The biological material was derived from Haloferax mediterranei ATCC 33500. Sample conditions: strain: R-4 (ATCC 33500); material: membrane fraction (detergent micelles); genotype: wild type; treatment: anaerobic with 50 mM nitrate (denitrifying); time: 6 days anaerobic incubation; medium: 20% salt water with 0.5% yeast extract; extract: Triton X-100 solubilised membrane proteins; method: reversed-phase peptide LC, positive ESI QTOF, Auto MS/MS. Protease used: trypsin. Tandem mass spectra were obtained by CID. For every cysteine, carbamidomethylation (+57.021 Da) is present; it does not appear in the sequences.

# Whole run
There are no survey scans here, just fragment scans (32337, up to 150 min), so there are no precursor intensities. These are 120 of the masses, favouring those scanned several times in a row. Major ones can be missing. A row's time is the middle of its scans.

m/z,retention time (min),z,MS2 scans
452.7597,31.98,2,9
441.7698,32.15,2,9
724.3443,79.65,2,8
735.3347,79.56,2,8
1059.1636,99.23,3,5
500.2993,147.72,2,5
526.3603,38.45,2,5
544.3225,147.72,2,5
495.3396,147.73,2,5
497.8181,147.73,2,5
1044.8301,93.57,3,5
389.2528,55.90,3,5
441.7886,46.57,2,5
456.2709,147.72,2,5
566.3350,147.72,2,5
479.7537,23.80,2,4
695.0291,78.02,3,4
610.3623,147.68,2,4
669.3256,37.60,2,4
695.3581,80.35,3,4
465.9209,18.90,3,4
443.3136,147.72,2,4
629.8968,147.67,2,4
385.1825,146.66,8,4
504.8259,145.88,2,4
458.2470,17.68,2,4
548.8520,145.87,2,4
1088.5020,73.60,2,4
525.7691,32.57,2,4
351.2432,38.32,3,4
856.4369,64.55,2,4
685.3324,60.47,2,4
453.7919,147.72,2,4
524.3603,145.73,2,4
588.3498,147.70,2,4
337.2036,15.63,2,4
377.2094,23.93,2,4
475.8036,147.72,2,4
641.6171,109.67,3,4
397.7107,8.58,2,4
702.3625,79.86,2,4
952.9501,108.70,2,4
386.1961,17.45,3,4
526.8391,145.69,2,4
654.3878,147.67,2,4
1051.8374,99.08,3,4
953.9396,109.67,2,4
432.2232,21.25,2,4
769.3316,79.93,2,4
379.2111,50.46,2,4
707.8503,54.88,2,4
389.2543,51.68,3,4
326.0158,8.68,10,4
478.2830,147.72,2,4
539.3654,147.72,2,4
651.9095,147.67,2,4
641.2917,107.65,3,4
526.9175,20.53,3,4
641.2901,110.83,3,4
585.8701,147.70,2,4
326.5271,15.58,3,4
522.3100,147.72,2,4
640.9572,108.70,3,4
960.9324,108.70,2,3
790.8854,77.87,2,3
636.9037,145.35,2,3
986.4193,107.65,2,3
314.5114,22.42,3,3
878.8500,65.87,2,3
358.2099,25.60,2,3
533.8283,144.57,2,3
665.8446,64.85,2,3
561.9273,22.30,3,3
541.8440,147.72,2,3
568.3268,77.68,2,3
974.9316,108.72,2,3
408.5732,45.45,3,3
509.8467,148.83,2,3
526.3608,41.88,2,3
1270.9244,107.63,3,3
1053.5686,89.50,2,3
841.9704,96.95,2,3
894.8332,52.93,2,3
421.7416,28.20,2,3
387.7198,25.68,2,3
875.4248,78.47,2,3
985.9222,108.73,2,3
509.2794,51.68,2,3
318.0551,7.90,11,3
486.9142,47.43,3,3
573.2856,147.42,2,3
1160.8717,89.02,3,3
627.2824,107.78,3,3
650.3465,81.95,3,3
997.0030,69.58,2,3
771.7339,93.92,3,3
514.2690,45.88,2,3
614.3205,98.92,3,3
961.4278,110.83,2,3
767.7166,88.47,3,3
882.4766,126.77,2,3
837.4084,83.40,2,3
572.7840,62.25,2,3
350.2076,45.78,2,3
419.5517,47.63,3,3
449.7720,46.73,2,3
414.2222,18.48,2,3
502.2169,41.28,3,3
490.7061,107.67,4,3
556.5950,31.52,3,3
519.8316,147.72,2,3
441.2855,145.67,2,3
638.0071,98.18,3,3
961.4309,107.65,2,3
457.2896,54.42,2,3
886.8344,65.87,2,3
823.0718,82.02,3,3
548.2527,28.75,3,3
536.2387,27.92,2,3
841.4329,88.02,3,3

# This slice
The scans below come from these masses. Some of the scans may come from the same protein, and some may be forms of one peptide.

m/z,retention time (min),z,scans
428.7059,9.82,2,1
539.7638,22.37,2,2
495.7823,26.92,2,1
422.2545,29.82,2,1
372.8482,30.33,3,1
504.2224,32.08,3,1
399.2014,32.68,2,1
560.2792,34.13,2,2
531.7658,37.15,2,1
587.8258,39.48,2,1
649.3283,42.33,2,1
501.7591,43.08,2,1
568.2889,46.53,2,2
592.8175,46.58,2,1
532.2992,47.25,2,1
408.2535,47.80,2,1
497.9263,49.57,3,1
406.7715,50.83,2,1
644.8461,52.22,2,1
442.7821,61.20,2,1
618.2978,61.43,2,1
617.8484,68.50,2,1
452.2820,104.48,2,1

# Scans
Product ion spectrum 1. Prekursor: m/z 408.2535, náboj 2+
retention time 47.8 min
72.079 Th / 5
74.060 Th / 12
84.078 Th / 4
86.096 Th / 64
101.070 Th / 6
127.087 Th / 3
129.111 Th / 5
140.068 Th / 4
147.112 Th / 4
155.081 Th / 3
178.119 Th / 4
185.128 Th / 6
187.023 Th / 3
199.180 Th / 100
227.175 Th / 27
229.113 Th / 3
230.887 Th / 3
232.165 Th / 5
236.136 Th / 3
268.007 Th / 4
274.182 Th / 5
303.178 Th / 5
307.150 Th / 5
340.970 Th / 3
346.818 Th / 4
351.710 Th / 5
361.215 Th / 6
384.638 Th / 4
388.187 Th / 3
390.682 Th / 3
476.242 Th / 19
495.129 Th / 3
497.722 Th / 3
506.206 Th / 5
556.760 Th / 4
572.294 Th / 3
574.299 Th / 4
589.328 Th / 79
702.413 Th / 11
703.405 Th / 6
Possible peptides:
  LILDSVR (confidence 98%)
Source protein: Phosphoenolpyruvate synthase (pps1, I3R2P5)
Ions assigned:
imm(V)	72.08
imm(L/I)	86.10
imm(R)	129.11
a(2)+	199.18
b(2)+	227.18
y(2)+	274.18
y(6)++	351.71
y(3)+	361.22
y(4)+	476.24
y(5)-NH3+	572.29
y(5)+	589.33
y(6)+	702.41

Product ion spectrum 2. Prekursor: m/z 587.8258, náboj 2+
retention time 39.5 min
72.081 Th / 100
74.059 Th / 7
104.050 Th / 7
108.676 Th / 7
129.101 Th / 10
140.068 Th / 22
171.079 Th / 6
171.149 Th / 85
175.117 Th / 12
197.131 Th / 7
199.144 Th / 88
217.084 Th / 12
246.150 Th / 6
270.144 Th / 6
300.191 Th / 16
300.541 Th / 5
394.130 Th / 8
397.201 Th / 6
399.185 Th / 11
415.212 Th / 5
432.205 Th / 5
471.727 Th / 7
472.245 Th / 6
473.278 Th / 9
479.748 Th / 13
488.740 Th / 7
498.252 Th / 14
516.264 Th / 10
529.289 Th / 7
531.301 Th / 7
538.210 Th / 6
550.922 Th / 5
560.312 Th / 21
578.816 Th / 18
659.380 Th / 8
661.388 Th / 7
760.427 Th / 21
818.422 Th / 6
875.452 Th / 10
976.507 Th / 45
Possible peptides:
  VVTDTVSNIAR (confidence 99%)
Source protein: Stress response protein-like protein (usp, I3R5S2)
Ions assigned:
imm(V)	72.08
imm(T)	74.06
a(2)+	171.15
y(1)+	175.12
b(2)+	199.14
y(2)+	246.15
b(3)+	300.19
b(4)-H2O+	397.20
b(4)+	415.21
y(4)+	473.28
y(9)-H2O++	479.75
b(5)-H2O+	498.25
b(5)+	516.26
y(10)-H2O++	529.29
y(5)+	560.31
parent-H2O++	578.82
y(6)+	659.38
y(7)+	760.43
y(8)+	875.45
y(9)+	976.51

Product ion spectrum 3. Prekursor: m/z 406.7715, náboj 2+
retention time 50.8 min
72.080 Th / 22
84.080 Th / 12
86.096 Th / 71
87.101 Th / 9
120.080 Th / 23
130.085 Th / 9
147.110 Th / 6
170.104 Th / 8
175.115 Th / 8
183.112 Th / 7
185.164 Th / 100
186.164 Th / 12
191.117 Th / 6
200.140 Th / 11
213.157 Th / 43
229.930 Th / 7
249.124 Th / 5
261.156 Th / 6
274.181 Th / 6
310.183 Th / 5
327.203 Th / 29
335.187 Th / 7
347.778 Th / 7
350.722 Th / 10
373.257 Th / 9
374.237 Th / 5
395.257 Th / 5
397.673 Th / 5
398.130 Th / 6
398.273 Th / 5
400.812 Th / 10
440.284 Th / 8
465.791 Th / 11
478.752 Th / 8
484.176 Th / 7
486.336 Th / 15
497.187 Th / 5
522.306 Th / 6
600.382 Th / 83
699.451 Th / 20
Possible peptides:
  LVNLVVR (confidence 98%)
Source protein: EthD family reductase (HFX_6351, I3RB62)
Ions assigned:
imm(V)	72.08
imm(L/I)	86.10
a(2)+	185.16
b(2)+	213.16
b(3)+	327.20
y(3)+	373.26
b(4)+	440.28
y(4)+	486.34
y(5)+	600.38
y(6)+	699.45

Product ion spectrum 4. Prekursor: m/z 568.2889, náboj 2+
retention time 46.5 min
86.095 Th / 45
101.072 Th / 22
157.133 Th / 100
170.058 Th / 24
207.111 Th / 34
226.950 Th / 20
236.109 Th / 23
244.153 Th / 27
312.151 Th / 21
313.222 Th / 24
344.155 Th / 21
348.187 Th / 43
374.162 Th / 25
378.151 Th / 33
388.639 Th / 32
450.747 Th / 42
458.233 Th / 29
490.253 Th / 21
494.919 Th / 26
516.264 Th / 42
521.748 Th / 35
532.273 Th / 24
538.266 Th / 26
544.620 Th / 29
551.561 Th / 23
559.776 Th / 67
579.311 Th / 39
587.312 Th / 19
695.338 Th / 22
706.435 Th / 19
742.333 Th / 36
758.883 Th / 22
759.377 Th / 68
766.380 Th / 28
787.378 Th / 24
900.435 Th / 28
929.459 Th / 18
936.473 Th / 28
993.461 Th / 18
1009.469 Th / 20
Possible peptides: unknown

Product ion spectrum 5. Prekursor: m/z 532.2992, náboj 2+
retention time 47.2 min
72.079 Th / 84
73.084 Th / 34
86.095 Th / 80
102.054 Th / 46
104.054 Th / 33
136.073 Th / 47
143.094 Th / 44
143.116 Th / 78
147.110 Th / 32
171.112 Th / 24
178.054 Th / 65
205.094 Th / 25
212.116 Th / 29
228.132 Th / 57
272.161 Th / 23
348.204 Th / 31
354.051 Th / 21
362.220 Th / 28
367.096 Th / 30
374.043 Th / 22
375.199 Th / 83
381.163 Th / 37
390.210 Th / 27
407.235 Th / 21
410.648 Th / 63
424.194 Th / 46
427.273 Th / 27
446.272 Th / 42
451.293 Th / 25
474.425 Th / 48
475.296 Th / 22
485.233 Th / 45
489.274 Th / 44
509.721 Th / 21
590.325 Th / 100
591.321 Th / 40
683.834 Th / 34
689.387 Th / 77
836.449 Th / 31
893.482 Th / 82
Possible peptides:
  VAGFVTVTGGR (confidence 99%)
Source protein: Phosphoenolpyruvate-protein phosphotransferase (ptsI, I3R4V7)
Ions assigned:
imm(V)	72.08
a(2)+	143.12
b(2)+	171.11
b(3)+	228.13
b(4)+	375.20
y(4)+	390.21
y(5)+	489.27
y(6)+	590.33
y(7)+	689.39
y(8)+	836.45
y(9)+	893.48

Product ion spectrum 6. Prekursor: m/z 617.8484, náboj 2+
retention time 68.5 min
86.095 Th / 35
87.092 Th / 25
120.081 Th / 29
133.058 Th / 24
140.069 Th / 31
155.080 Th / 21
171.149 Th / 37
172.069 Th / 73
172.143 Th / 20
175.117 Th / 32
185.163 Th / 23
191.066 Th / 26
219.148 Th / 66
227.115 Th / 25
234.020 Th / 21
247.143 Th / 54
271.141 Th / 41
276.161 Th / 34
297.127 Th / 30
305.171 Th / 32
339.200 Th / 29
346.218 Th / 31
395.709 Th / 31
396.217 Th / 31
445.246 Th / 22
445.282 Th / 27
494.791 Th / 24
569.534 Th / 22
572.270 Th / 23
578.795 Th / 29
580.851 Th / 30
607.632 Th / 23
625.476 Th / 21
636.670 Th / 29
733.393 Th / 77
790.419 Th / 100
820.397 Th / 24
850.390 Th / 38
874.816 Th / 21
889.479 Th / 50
Possible peptides:
  FVVVGPGIGAYR (confidence 90%)
Source protein: IMP cyclohydrolase (purO, I3R0J5)
Ions assigned:
imm(L/I)	86.10
imm(F)	120.08
internal-GP	155.08
y(1)+	175.12
a(2)+	219.15
b(2)+	247.14
b(3)+	346.22
y(8)++	395.71
y(9)++	445.25
b(4)+	445.28
y(10)++	494.79
y(7)+	733.39
y(8)+	790.42
y(9)+	889.48

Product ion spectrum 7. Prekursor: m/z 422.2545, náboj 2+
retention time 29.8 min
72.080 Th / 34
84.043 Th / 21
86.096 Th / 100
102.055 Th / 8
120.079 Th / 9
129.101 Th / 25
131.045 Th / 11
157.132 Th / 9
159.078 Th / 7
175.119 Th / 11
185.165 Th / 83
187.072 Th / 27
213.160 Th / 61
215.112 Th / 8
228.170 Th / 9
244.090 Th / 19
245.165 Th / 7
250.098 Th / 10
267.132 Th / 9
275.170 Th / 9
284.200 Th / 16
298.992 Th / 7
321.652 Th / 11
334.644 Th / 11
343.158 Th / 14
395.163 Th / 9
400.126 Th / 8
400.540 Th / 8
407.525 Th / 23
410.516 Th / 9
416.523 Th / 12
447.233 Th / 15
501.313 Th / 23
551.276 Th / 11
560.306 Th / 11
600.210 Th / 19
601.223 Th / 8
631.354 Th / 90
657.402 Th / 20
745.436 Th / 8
Possible peptides:
  VIAINTGR (confidence 95%)
Source protein: Hydroxyacylglutathione hydrolase (gloB, I3R898)
Ions assigned:
imm(V)	72.08
imm(L/I)	86.10
internal-TG	159.08
y(1)+	175.12
a(2)+	185.17
b(2)+	213.16
y(2)-NH3+	215.11
b(3)+	284.20
y(4)+	447.23
y(5)+	560.31
y(6)+	631.35

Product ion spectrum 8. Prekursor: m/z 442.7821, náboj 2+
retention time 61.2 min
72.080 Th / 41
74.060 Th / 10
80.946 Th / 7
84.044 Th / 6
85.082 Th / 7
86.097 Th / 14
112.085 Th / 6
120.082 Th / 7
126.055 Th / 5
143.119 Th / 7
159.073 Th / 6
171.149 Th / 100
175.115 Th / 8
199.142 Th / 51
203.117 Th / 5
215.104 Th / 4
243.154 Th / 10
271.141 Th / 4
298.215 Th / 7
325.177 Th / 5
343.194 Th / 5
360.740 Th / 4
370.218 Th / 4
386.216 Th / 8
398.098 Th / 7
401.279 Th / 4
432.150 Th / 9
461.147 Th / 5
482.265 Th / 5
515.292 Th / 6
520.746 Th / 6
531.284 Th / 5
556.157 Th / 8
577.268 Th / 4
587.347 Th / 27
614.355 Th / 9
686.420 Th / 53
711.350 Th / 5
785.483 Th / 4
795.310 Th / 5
Possible peptides:
  VVVADLIR (confidence 85%)
  none of these (confidence 15%)
Source protein: NADP oxidoreductase (HFX_6295, I3RB07)
Ions assigned:
imm(V)	72.08
imm(L/I)	86.10
imm(R-NH3)	112.09
a(2)+	171.15
y(1)+	175.12
b(2)+	199.14
b(3)+	298.22
y(3)+	401.28
y(5)+	587.35
y(6)+	686.42
y(7)+	785.48

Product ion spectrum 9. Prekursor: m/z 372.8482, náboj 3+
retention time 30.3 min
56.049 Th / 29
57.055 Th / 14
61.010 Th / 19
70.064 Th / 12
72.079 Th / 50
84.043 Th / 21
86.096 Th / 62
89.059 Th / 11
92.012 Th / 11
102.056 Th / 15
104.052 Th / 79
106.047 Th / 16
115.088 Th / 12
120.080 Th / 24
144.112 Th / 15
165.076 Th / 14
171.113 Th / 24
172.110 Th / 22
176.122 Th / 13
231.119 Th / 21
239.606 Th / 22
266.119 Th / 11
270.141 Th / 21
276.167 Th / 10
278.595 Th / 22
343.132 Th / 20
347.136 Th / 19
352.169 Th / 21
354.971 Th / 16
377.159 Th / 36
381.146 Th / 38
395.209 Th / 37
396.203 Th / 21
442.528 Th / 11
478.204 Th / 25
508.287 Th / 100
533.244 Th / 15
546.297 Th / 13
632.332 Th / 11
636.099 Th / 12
Possible peptides:
  EHNPMLGYR (confidence 90%)
Source protein: Phosphoenolpyruvate synthase (pps1, I3R2P5)
Ions assigned:
imm(P)	70.06
imm(E-H2O)	84.04
imm(L/I)	86.10
a(1)+	102.06
imm(M)	104.05
internal-LG	171.11
b(4)++	239.61
b(3)+	381.15
y(3)+	395.21
b(4)+	478.20
y(4)+	508.29

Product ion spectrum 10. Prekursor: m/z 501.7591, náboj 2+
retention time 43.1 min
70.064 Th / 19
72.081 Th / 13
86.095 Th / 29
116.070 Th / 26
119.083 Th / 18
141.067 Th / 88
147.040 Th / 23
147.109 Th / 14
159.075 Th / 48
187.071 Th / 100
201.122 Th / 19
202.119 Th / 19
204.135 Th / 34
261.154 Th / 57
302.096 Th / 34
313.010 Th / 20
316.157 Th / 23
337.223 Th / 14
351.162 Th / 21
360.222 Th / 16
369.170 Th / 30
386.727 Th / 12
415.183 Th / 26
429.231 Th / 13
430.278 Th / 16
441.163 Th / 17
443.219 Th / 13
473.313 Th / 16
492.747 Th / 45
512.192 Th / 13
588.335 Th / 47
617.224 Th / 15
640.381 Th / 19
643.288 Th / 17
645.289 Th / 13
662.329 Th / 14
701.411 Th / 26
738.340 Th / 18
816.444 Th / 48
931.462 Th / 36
Possible peptides:
  ADDLDLVGGK (confidence 99%)
Source protein: Phosphoenolpyruvate synthase (pps1, I3R2P5)
Ions assigned:
imm(V)	72.08
imm(L/I)	86.10
a(2)+	159.08
b(2)+	187.07
y(2)+	204.14
y(3)+	261.15
b(3)+	302.10
y(4)+	360.22
b(4)+	415.18
y(5)+	473.31
parent-H2O++	492.75
b(5)-H2O+	512.19
y(6)+	588.34
b(6)+	643.29
y(7)+	701.41
y(8)+	816.44
y(9)+	931.46

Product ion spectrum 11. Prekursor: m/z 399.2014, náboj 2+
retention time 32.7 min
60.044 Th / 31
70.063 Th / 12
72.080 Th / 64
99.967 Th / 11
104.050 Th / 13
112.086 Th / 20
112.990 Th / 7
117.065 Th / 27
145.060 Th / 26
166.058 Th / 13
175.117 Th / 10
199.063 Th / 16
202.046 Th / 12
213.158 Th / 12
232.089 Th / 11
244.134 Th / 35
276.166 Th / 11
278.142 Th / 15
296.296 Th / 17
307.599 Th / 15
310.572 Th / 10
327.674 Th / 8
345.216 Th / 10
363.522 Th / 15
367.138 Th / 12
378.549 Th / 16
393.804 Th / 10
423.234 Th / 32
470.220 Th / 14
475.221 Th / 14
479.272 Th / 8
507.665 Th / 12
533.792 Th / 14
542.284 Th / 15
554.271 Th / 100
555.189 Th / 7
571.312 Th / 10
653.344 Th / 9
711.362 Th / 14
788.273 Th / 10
Possible peptides:
  SGVMFTR (confidence 99%)
Source protein: Phosphoenolpyruvate synthase (pps1, I3R2P5)
Ions assigned:
a(1)+	60.04
imm(V)	72.08
imm(R-NH3)	112.09
a(2)+	117.07
b(2)+	145.06
y(1)+	175.12
b(3)+	244.13
y(2)+	276.17
y(3)+	423.23
y(4)+	554.27
y(5)+	653.34

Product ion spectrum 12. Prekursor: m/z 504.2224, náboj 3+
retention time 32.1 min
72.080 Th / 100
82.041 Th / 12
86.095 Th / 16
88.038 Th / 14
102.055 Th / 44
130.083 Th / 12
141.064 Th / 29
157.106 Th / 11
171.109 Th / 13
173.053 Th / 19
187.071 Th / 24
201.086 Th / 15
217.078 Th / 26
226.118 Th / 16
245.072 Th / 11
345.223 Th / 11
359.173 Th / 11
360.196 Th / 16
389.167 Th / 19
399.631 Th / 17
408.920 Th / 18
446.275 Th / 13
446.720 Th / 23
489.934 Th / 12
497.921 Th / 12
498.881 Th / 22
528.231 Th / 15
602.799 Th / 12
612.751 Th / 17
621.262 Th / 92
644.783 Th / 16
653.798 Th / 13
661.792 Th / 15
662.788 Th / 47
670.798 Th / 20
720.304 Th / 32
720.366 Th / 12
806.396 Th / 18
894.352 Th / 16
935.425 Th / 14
Possible peptides:
  ADEYSHEEFVER (confidence 60%)
  none of these (confidence 40%)
Source protein: EthD family reductase (HFX_6351, I3RB62), if the peptide is right
Ions assigned:
imm(V)	72.08
imm(D)	88.04
imm(E)	102.06
b(2)+	187.07
y(10)-H2O++	653.80
y(10)++	662.79
y(11)++	720.30

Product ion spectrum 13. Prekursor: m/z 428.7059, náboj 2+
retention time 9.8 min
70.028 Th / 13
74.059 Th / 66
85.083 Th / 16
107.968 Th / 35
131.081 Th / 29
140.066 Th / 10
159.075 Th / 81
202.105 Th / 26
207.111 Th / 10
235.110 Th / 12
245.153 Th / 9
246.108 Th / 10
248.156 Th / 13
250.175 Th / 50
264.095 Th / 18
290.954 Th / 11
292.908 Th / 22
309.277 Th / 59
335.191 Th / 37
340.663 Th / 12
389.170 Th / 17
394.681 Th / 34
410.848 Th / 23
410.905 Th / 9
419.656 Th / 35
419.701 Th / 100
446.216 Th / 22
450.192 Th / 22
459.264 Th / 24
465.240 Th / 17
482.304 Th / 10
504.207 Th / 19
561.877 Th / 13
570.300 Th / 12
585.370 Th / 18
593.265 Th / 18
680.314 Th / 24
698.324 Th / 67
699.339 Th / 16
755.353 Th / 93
Possible peptides:
  TGSFESTK (confidence 98%)
Source protein: DUF7314 domain-containing protein (HFX_0809, I3R2S1)
Ions assigned:
a(1)+	74.06
a(2)+	131.08
b(2)+	159.08
b(3)+	246.11
y(2)+	248.16
y(3)+	335.19
y(6)-H2O++	340.66
parent-H2O++	419.70
y(4)-H2O+	446.22
b(5)-H2O+	504.21
y(6)-H2O+	680.31
y(6)+	698.32
y(7)+	755.35

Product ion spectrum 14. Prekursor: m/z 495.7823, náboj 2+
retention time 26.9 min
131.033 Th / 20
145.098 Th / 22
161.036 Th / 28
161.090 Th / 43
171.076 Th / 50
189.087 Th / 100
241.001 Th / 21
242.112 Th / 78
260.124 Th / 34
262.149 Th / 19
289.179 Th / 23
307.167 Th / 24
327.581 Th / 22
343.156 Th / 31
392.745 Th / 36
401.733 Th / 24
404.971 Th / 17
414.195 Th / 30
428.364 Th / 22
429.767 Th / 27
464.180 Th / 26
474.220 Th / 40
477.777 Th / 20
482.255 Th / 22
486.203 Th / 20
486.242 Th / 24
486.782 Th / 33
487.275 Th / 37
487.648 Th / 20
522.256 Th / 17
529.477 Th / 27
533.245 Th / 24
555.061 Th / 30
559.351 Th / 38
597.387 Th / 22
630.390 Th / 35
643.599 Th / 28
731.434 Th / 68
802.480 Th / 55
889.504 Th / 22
Possible peptides:
  TSATATIVAR (confidence 99%)
Source protein: Class I SAM-dependent methyltransferase (HFX_6393, I3RBA3)
Ions assigned:
a(2)+	161.09
b(2)-H2O+	171.08
b(2)+	189.09
b(3)-H2O+	242.11
b(3)+	260.12
b(4)-H2O+	343.16
y(8)-H2O++	392.75
b(5)-H2O+	414.20
parent-H2O++	486.78
parent-NH3++	487.28
y(5)+	559.35
y(6)+	630.39
y(7)+	731.43
y(8)+	802.48
y(9)+	889.50

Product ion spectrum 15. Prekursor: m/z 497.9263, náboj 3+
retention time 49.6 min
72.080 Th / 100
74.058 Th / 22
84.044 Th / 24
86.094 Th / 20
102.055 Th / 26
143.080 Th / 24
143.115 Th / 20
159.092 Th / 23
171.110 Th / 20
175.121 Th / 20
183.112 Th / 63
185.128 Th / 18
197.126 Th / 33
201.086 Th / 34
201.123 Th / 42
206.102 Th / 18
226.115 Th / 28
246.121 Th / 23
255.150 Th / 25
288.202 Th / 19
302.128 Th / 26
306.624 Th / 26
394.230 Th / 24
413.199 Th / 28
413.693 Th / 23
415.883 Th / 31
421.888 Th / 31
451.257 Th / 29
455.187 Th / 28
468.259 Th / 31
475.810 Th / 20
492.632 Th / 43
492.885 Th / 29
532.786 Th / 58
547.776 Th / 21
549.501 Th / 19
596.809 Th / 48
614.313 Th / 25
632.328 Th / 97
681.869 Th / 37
Possible peptides:
  EVAEEFYPRPVR (confidence 90%)
Source protein: Phosphoenolpyruvate synthase (pps1, I3R2P5)
Ions assigned:
imm(V)	72.08
imm(E-H2O)	84.04
a(1)+	102.06
y(1)+	175.12
a(2)+	201.12
y(6)++	394.23
y(10)+++	421.89
y(9)++	596.81
y(10)++	632.33
y(11)++	681.87

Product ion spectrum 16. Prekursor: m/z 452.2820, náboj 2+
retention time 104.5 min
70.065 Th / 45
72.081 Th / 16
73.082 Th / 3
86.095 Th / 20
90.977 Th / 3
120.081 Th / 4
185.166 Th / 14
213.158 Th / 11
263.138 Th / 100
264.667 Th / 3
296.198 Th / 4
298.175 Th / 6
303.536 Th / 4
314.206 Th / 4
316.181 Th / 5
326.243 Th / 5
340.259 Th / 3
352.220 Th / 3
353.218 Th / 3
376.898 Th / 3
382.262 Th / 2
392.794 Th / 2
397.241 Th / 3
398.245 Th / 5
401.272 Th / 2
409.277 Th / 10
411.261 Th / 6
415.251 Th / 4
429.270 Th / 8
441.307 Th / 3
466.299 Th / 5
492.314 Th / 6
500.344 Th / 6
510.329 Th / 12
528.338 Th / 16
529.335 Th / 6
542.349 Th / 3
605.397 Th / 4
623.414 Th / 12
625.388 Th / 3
Possible peptides: none found

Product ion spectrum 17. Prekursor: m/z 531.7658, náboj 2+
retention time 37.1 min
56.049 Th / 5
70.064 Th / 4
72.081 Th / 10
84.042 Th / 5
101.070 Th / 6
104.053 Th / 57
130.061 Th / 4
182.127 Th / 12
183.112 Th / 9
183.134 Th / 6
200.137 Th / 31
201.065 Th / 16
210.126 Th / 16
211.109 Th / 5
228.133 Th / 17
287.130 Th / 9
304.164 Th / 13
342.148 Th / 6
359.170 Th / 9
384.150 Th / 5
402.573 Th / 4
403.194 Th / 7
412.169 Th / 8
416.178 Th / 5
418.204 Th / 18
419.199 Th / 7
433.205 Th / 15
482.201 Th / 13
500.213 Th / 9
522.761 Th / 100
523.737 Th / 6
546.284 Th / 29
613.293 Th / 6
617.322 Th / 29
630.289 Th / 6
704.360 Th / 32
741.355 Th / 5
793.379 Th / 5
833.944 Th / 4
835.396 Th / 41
Possible peptides:
  QVMSALEER (confidence 99%)
Source protein: DUF7314 domain-containing protein (HFX_0809, I3R2S1)
Ions assigned:
imm(V)	72.08
a(1)+	101.07
imm(M)	104.05
a(2)+	200.14
b(2)-H2O+	210.13
b(2)-NH3+	211.11
b(2)+	228.13
y(2)-NH3+	287.13
y(2)+	304.16
b(3)-NH3+	342.15
b(3)+	359.17
y(3)-NH3+	416.18
y(7)++	418.20
y(3)+	433.21
b(5)-NH3+	500.21
parent-H2O++	522.76
y(4)+	546.28
b(6)-NH3+	613.29
y(5)+	617.32
y(6)+	704.36
b(7)-H2O+	741.36
y(7)+	835.40

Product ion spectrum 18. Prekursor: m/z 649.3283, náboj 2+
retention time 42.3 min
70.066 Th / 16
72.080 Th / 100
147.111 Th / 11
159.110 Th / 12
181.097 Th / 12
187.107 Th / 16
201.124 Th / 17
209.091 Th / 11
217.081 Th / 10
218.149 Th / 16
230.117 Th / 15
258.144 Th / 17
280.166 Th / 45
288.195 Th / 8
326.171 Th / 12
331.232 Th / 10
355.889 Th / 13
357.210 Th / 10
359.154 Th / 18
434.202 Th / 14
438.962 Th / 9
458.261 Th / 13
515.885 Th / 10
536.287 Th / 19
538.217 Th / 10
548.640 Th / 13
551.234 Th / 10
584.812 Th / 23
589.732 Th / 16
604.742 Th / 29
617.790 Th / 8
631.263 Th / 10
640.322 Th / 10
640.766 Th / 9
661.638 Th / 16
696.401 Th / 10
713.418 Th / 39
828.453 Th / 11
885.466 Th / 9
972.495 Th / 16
Possible peptides:
  EPVSGDPGEVLAK (confidence 90%)
Source protein: Stress response protein-like protein (usp, I3R5S2)
Ions assigned:
imm(P)	70.07
imm(V)	72.08
y(1)+	147.11
internal-VS	187.11
y(2)-NH3+	201.12
b(2)-H2O+	209.09
y(2)+	218.15
b(3)+	326.17
y(3)+	331.23
y(7)++	357.21
internal-VSGD	359.15
y(11)++	536.29
y(12)++	584.81
parent-H2O++	640.32
y(7)-NH3+	696.40
y(7)+	713.42
y(8)+	828.45
y(9)+	885.47
y(10)+	972.50

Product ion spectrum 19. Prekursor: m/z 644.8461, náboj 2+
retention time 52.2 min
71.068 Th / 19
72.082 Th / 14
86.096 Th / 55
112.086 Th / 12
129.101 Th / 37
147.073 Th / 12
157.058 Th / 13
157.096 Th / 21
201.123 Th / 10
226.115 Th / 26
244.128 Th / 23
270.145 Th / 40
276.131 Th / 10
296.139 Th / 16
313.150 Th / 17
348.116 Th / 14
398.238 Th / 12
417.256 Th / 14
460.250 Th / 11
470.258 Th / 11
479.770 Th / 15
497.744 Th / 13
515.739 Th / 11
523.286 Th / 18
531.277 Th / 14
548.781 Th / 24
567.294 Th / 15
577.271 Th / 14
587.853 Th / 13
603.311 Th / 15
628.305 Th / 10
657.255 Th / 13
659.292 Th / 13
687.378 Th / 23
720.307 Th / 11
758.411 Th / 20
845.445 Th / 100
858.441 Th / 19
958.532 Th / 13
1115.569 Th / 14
Possible peptides:
  GVSSISANIDAVR (confidence 99%)
Source protein: Phosphoenolpyruvate synthase (pps1, I3R2P5)
Ions assigned:
imm(V)	72.08
imm(L/I)	86.10
imm(R-NH3)	112.09
a(2)+	129.10
b(2)+	157.10
internal-SI	201.12
b(3)-H2O+	226.12
b(3)+	244.13
b(4)-H2O+	313.15
y(4)+	460.25
y(9)++	479.77
y(10)++	523.29
b(6)+	531.28
y(6)+	687.38
y(7)+	758.41
y(8)+	845.45
y(9)+	958.53
y(11)-NH3+	1115.57

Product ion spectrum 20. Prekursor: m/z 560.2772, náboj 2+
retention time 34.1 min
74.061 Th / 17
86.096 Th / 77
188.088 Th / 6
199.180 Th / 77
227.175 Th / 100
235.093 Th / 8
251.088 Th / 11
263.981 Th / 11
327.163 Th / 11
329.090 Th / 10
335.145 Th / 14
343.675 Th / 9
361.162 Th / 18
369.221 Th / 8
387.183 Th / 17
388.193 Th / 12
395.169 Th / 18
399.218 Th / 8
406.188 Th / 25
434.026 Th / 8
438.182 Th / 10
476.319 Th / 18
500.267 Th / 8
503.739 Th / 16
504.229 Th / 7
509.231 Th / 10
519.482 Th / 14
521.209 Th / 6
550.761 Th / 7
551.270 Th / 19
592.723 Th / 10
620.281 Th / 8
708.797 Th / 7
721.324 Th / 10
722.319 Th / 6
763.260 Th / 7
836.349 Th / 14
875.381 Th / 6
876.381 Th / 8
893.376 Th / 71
Possible peptides:
  LIGDTVDACR (confidence 99%)
Source protein: Phosphoenolpyruvate synthase (pps1, I3R2P5)
Ions assigned:
imm(T)	74.06
imm(L/I)	86.10
a(2)+	199.18
b(2)+	227.18
y(2)+	335.15
y(6)++	361.16
internal-IGDT	387.18
b(4)+	399.22
y(3)+	406.19
y(8)-H2O++	438.18
b(5)+	500.27
y(9)++	503.74
y(4)+	521.21
parent-H2O++	551.27
y(5)+	620.28
y(6)+	721.32
y(7)+	836.35
y(8)-H2O+	875.38
y(8)+	893.38

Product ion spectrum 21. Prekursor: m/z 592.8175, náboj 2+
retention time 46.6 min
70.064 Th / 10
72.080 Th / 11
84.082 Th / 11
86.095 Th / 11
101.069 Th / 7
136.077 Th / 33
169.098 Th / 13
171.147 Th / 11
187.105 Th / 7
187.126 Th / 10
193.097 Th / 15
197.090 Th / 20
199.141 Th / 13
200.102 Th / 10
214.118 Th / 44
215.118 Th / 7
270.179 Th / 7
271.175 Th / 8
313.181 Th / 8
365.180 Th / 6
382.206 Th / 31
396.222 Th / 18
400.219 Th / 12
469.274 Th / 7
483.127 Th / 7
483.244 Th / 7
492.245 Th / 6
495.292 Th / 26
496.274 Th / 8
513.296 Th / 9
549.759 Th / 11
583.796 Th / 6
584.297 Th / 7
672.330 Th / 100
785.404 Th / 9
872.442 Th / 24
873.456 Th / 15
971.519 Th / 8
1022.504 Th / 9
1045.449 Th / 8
Possible peptides:
  VNVSIPEAAER (confidence 90%)
Source protein: Phosphoenolpyruvate synthase (pps1, I3R2P5)
Ions assigned:
imm(P)	70.06
imm(V)	72.08
imm(L/I)	86.10
internal-VS	187.11
b(2)-NH3+	197.09
b(2)+	214.12
b(4)-H2O+	382.21
b(4)+	400.22
b(5)-H2O+	495.29
b(5)-NH3+	496.27
b(5)+	513.30
parent-NH3++	584.30
y(6)+	672.33
y(7)+	785.40
y(8)+	872.44
y(9)+	971.52

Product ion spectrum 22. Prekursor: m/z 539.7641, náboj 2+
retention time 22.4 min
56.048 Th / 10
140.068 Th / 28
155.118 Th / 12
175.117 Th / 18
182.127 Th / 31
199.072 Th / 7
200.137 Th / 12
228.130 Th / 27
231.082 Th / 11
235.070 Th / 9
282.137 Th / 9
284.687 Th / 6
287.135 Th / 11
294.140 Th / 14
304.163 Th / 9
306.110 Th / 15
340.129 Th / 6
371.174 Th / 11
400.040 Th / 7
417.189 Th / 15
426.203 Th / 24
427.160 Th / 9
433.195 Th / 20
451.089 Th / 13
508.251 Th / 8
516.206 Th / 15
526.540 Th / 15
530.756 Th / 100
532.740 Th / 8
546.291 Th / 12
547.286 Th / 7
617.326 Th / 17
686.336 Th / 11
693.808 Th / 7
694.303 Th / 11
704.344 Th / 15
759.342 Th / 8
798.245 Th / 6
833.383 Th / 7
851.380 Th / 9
Relative to scan 17, this peptide measures about 16.00 Da heavier. Recurring here: that scan's b(2)+, y(2)+, y(4)+, y(5)+ and y(6)+. Shifted by that mass, divided by the ion's charge: scan 17's y(7)+ to 851.38, y(7)++ to 426.20.
Possible peptides:
  QVM(ox)SALEER (confidence 99%)
Source protein: DUF7314 domain-containing protein (HFX_0809, I3R2S1)
Ions assigned:
y(1)+	175.12
a(2)+	200.14
b(2)+	228.13
y(2)-NH3+	287.14
y(2)+	304.16
internal-M(ox)SA	306.11
y(7)-H2O++	417.19
y(7)++	426.20
b(5)-NH3+	516.21
parent-H2O++	530.76
y(4)+	546.29
y(5)+	617.33
y(6)-H2O+	686.34
y(6)+	704.34
y(7)-H2O+	833.38
y(7)+	851.38

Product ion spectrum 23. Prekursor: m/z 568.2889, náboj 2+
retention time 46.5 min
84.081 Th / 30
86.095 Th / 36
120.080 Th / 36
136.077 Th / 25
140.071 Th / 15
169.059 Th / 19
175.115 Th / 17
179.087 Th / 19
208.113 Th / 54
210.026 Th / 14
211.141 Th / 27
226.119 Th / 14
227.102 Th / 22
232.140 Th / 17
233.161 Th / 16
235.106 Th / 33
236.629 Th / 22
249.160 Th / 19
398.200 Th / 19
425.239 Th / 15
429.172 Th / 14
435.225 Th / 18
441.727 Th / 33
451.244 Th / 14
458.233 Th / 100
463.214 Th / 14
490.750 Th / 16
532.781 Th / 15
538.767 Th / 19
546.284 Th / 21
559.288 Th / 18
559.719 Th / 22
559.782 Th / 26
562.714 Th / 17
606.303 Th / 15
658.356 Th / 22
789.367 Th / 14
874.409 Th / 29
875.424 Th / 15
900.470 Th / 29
Possible peptides:
  AYLDTIPEGR at M+1 (confidence 30%)
  none of these (confidence 70%)
Source protein: Class I SAM-dependent methyltransferase (HFX_6393, I3RBA3), if the peptide is right
Ions assigned:
imm(L/I)	86.10
y(1)+	175.12
y(2)+	232.14
b(2)+	235.11
y(4)+	458.23
b(4)+	463.21
y(8)+	900.47

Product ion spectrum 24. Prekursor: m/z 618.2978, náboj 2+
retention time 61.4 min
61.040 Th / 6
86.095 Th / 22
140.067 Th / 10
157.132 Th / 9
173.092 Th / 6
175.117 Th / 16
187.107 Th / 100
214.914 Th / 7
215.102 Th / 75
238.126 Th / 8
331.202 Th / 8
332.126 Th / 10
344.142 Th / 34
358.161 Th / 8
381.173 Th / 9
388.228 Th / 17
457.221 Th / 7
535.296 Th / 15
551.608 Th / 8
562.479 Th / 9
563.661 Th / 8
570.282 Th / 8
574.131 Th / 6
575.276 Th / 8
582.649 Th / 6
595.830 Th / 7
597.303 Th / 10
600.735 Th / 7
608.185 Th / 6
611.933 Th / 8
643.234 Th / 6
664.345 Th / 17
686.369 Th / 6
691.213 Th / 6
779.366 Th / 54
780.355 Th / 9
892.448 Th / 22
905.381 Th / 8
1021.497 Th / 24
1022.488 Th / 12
Possible peptides:
  DVELDEFGGVR (confidence 99%)
Source protein: DNA-directed RNA polymerase subunit Rpo12 (rpoP, I3R289)
Ions assigned:
imm(L/I)	86.10
y(1)+	175.12
a(2)+	187.11
b(2)+	215.10
y(3)+	331.20
b(3)+	344.14
internal-ELD	358.16
y(7)-H2O++	381.17
y(4)+	388.23
b(4)+	457.22
y(5)+	535.30
y(6)+	664.35
y(7)+	779.37
y(8)+	892.45
b(8)+	905.38
y(9)+	1021.50

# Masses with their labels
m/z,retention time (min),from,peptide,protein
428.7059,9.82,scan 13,TGSFESTK,DUF7314 domain-containing protein (I3R2S1)
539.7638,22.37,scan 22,QVM(ox)SALEER,DUF7314 domain-containing protein (I3R2S1)
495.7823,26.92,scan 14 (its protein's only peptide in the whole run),TSATATIVAR,Class I SAM-dependent methyltransferase (I3RBA3) (rests on one peptide)
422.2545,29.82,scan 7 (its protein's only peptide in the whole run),VIAINTGR,gloB (rests on one peptide)
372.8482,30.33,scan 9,EHNPMLGYR,pps1
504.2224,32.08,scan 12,ADEYSHEEFVER (uncertain),"EthD family reductase (I3RB62), if the peptide is right"
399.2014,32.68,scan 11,SGVMFTR,pps1
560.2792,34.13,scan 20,LIGDTVDACR,pps1
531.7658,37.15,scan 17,QVMSALEER,DUF7314 domain-containing protein (I3R2S1)
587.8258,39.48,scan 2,VVTDTVSNIAR,usp
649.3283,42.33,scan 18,EPVSGDPGEVLAK,usp
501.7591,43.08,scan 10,ADDLDLVGGK,pps1
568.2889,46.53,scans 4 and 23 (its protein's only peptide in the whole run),AYLDTIPEGR at M+1 (only a guess),"Class I SAM-dependent methyltransferase (I3RBA3), if the peptide is right (rests on one peptide)"
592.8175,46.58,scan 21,VNVSIPEAAER,pps1
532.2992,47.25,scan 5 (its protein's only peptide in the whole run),VAGFVTVTGGR,ptsI (rests on one peptide)
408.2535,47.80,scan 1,LILDSVR,pps1
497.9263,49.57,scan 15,EVAEEFYPRPVR,pps1
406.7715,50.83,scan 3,LVNLVVR,EthD family reductase (I3RB62)
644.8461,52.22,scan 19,GVSSISANIDAVR,pps1
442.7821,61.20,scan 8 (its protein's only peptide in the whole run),VVVADLIR,NADP oxidoreductase (I3RB07) (rests on one peptide)
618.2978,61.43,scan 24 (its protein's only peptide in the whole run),DVELDEFGGVR,rpoP (rests on one peptide)
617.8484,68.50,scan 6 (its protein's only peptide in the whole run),FVVVGPGIGAYR,purO (rests on one peptide)
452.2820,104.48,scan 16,not assigned,-

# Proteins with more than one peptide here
- Scans 1, 9, 10, 11, 15, 19, 20 and 21: 8 peptides of Phosphoenolpyruvate synthase (pps1, I3R2P5). These scans cover residues 11-20, 186-192, 469-479, 526-537, 560-568, 689-698, 724-736 and 749-755 of its 755 residues.
- Scans 2 and 18: 2 peptides of Stress response protein-like protein (usp, I3R5S2). These scans cover residues 69-79 and 123-135 of its 151 residues.
- Scans 13, 17 and 22: 2 peptides of DUF7314 domain-containing protein (HFX_0809, I3R2S1). These scans cover residues 28-35 and 81-89 of its 93 residues.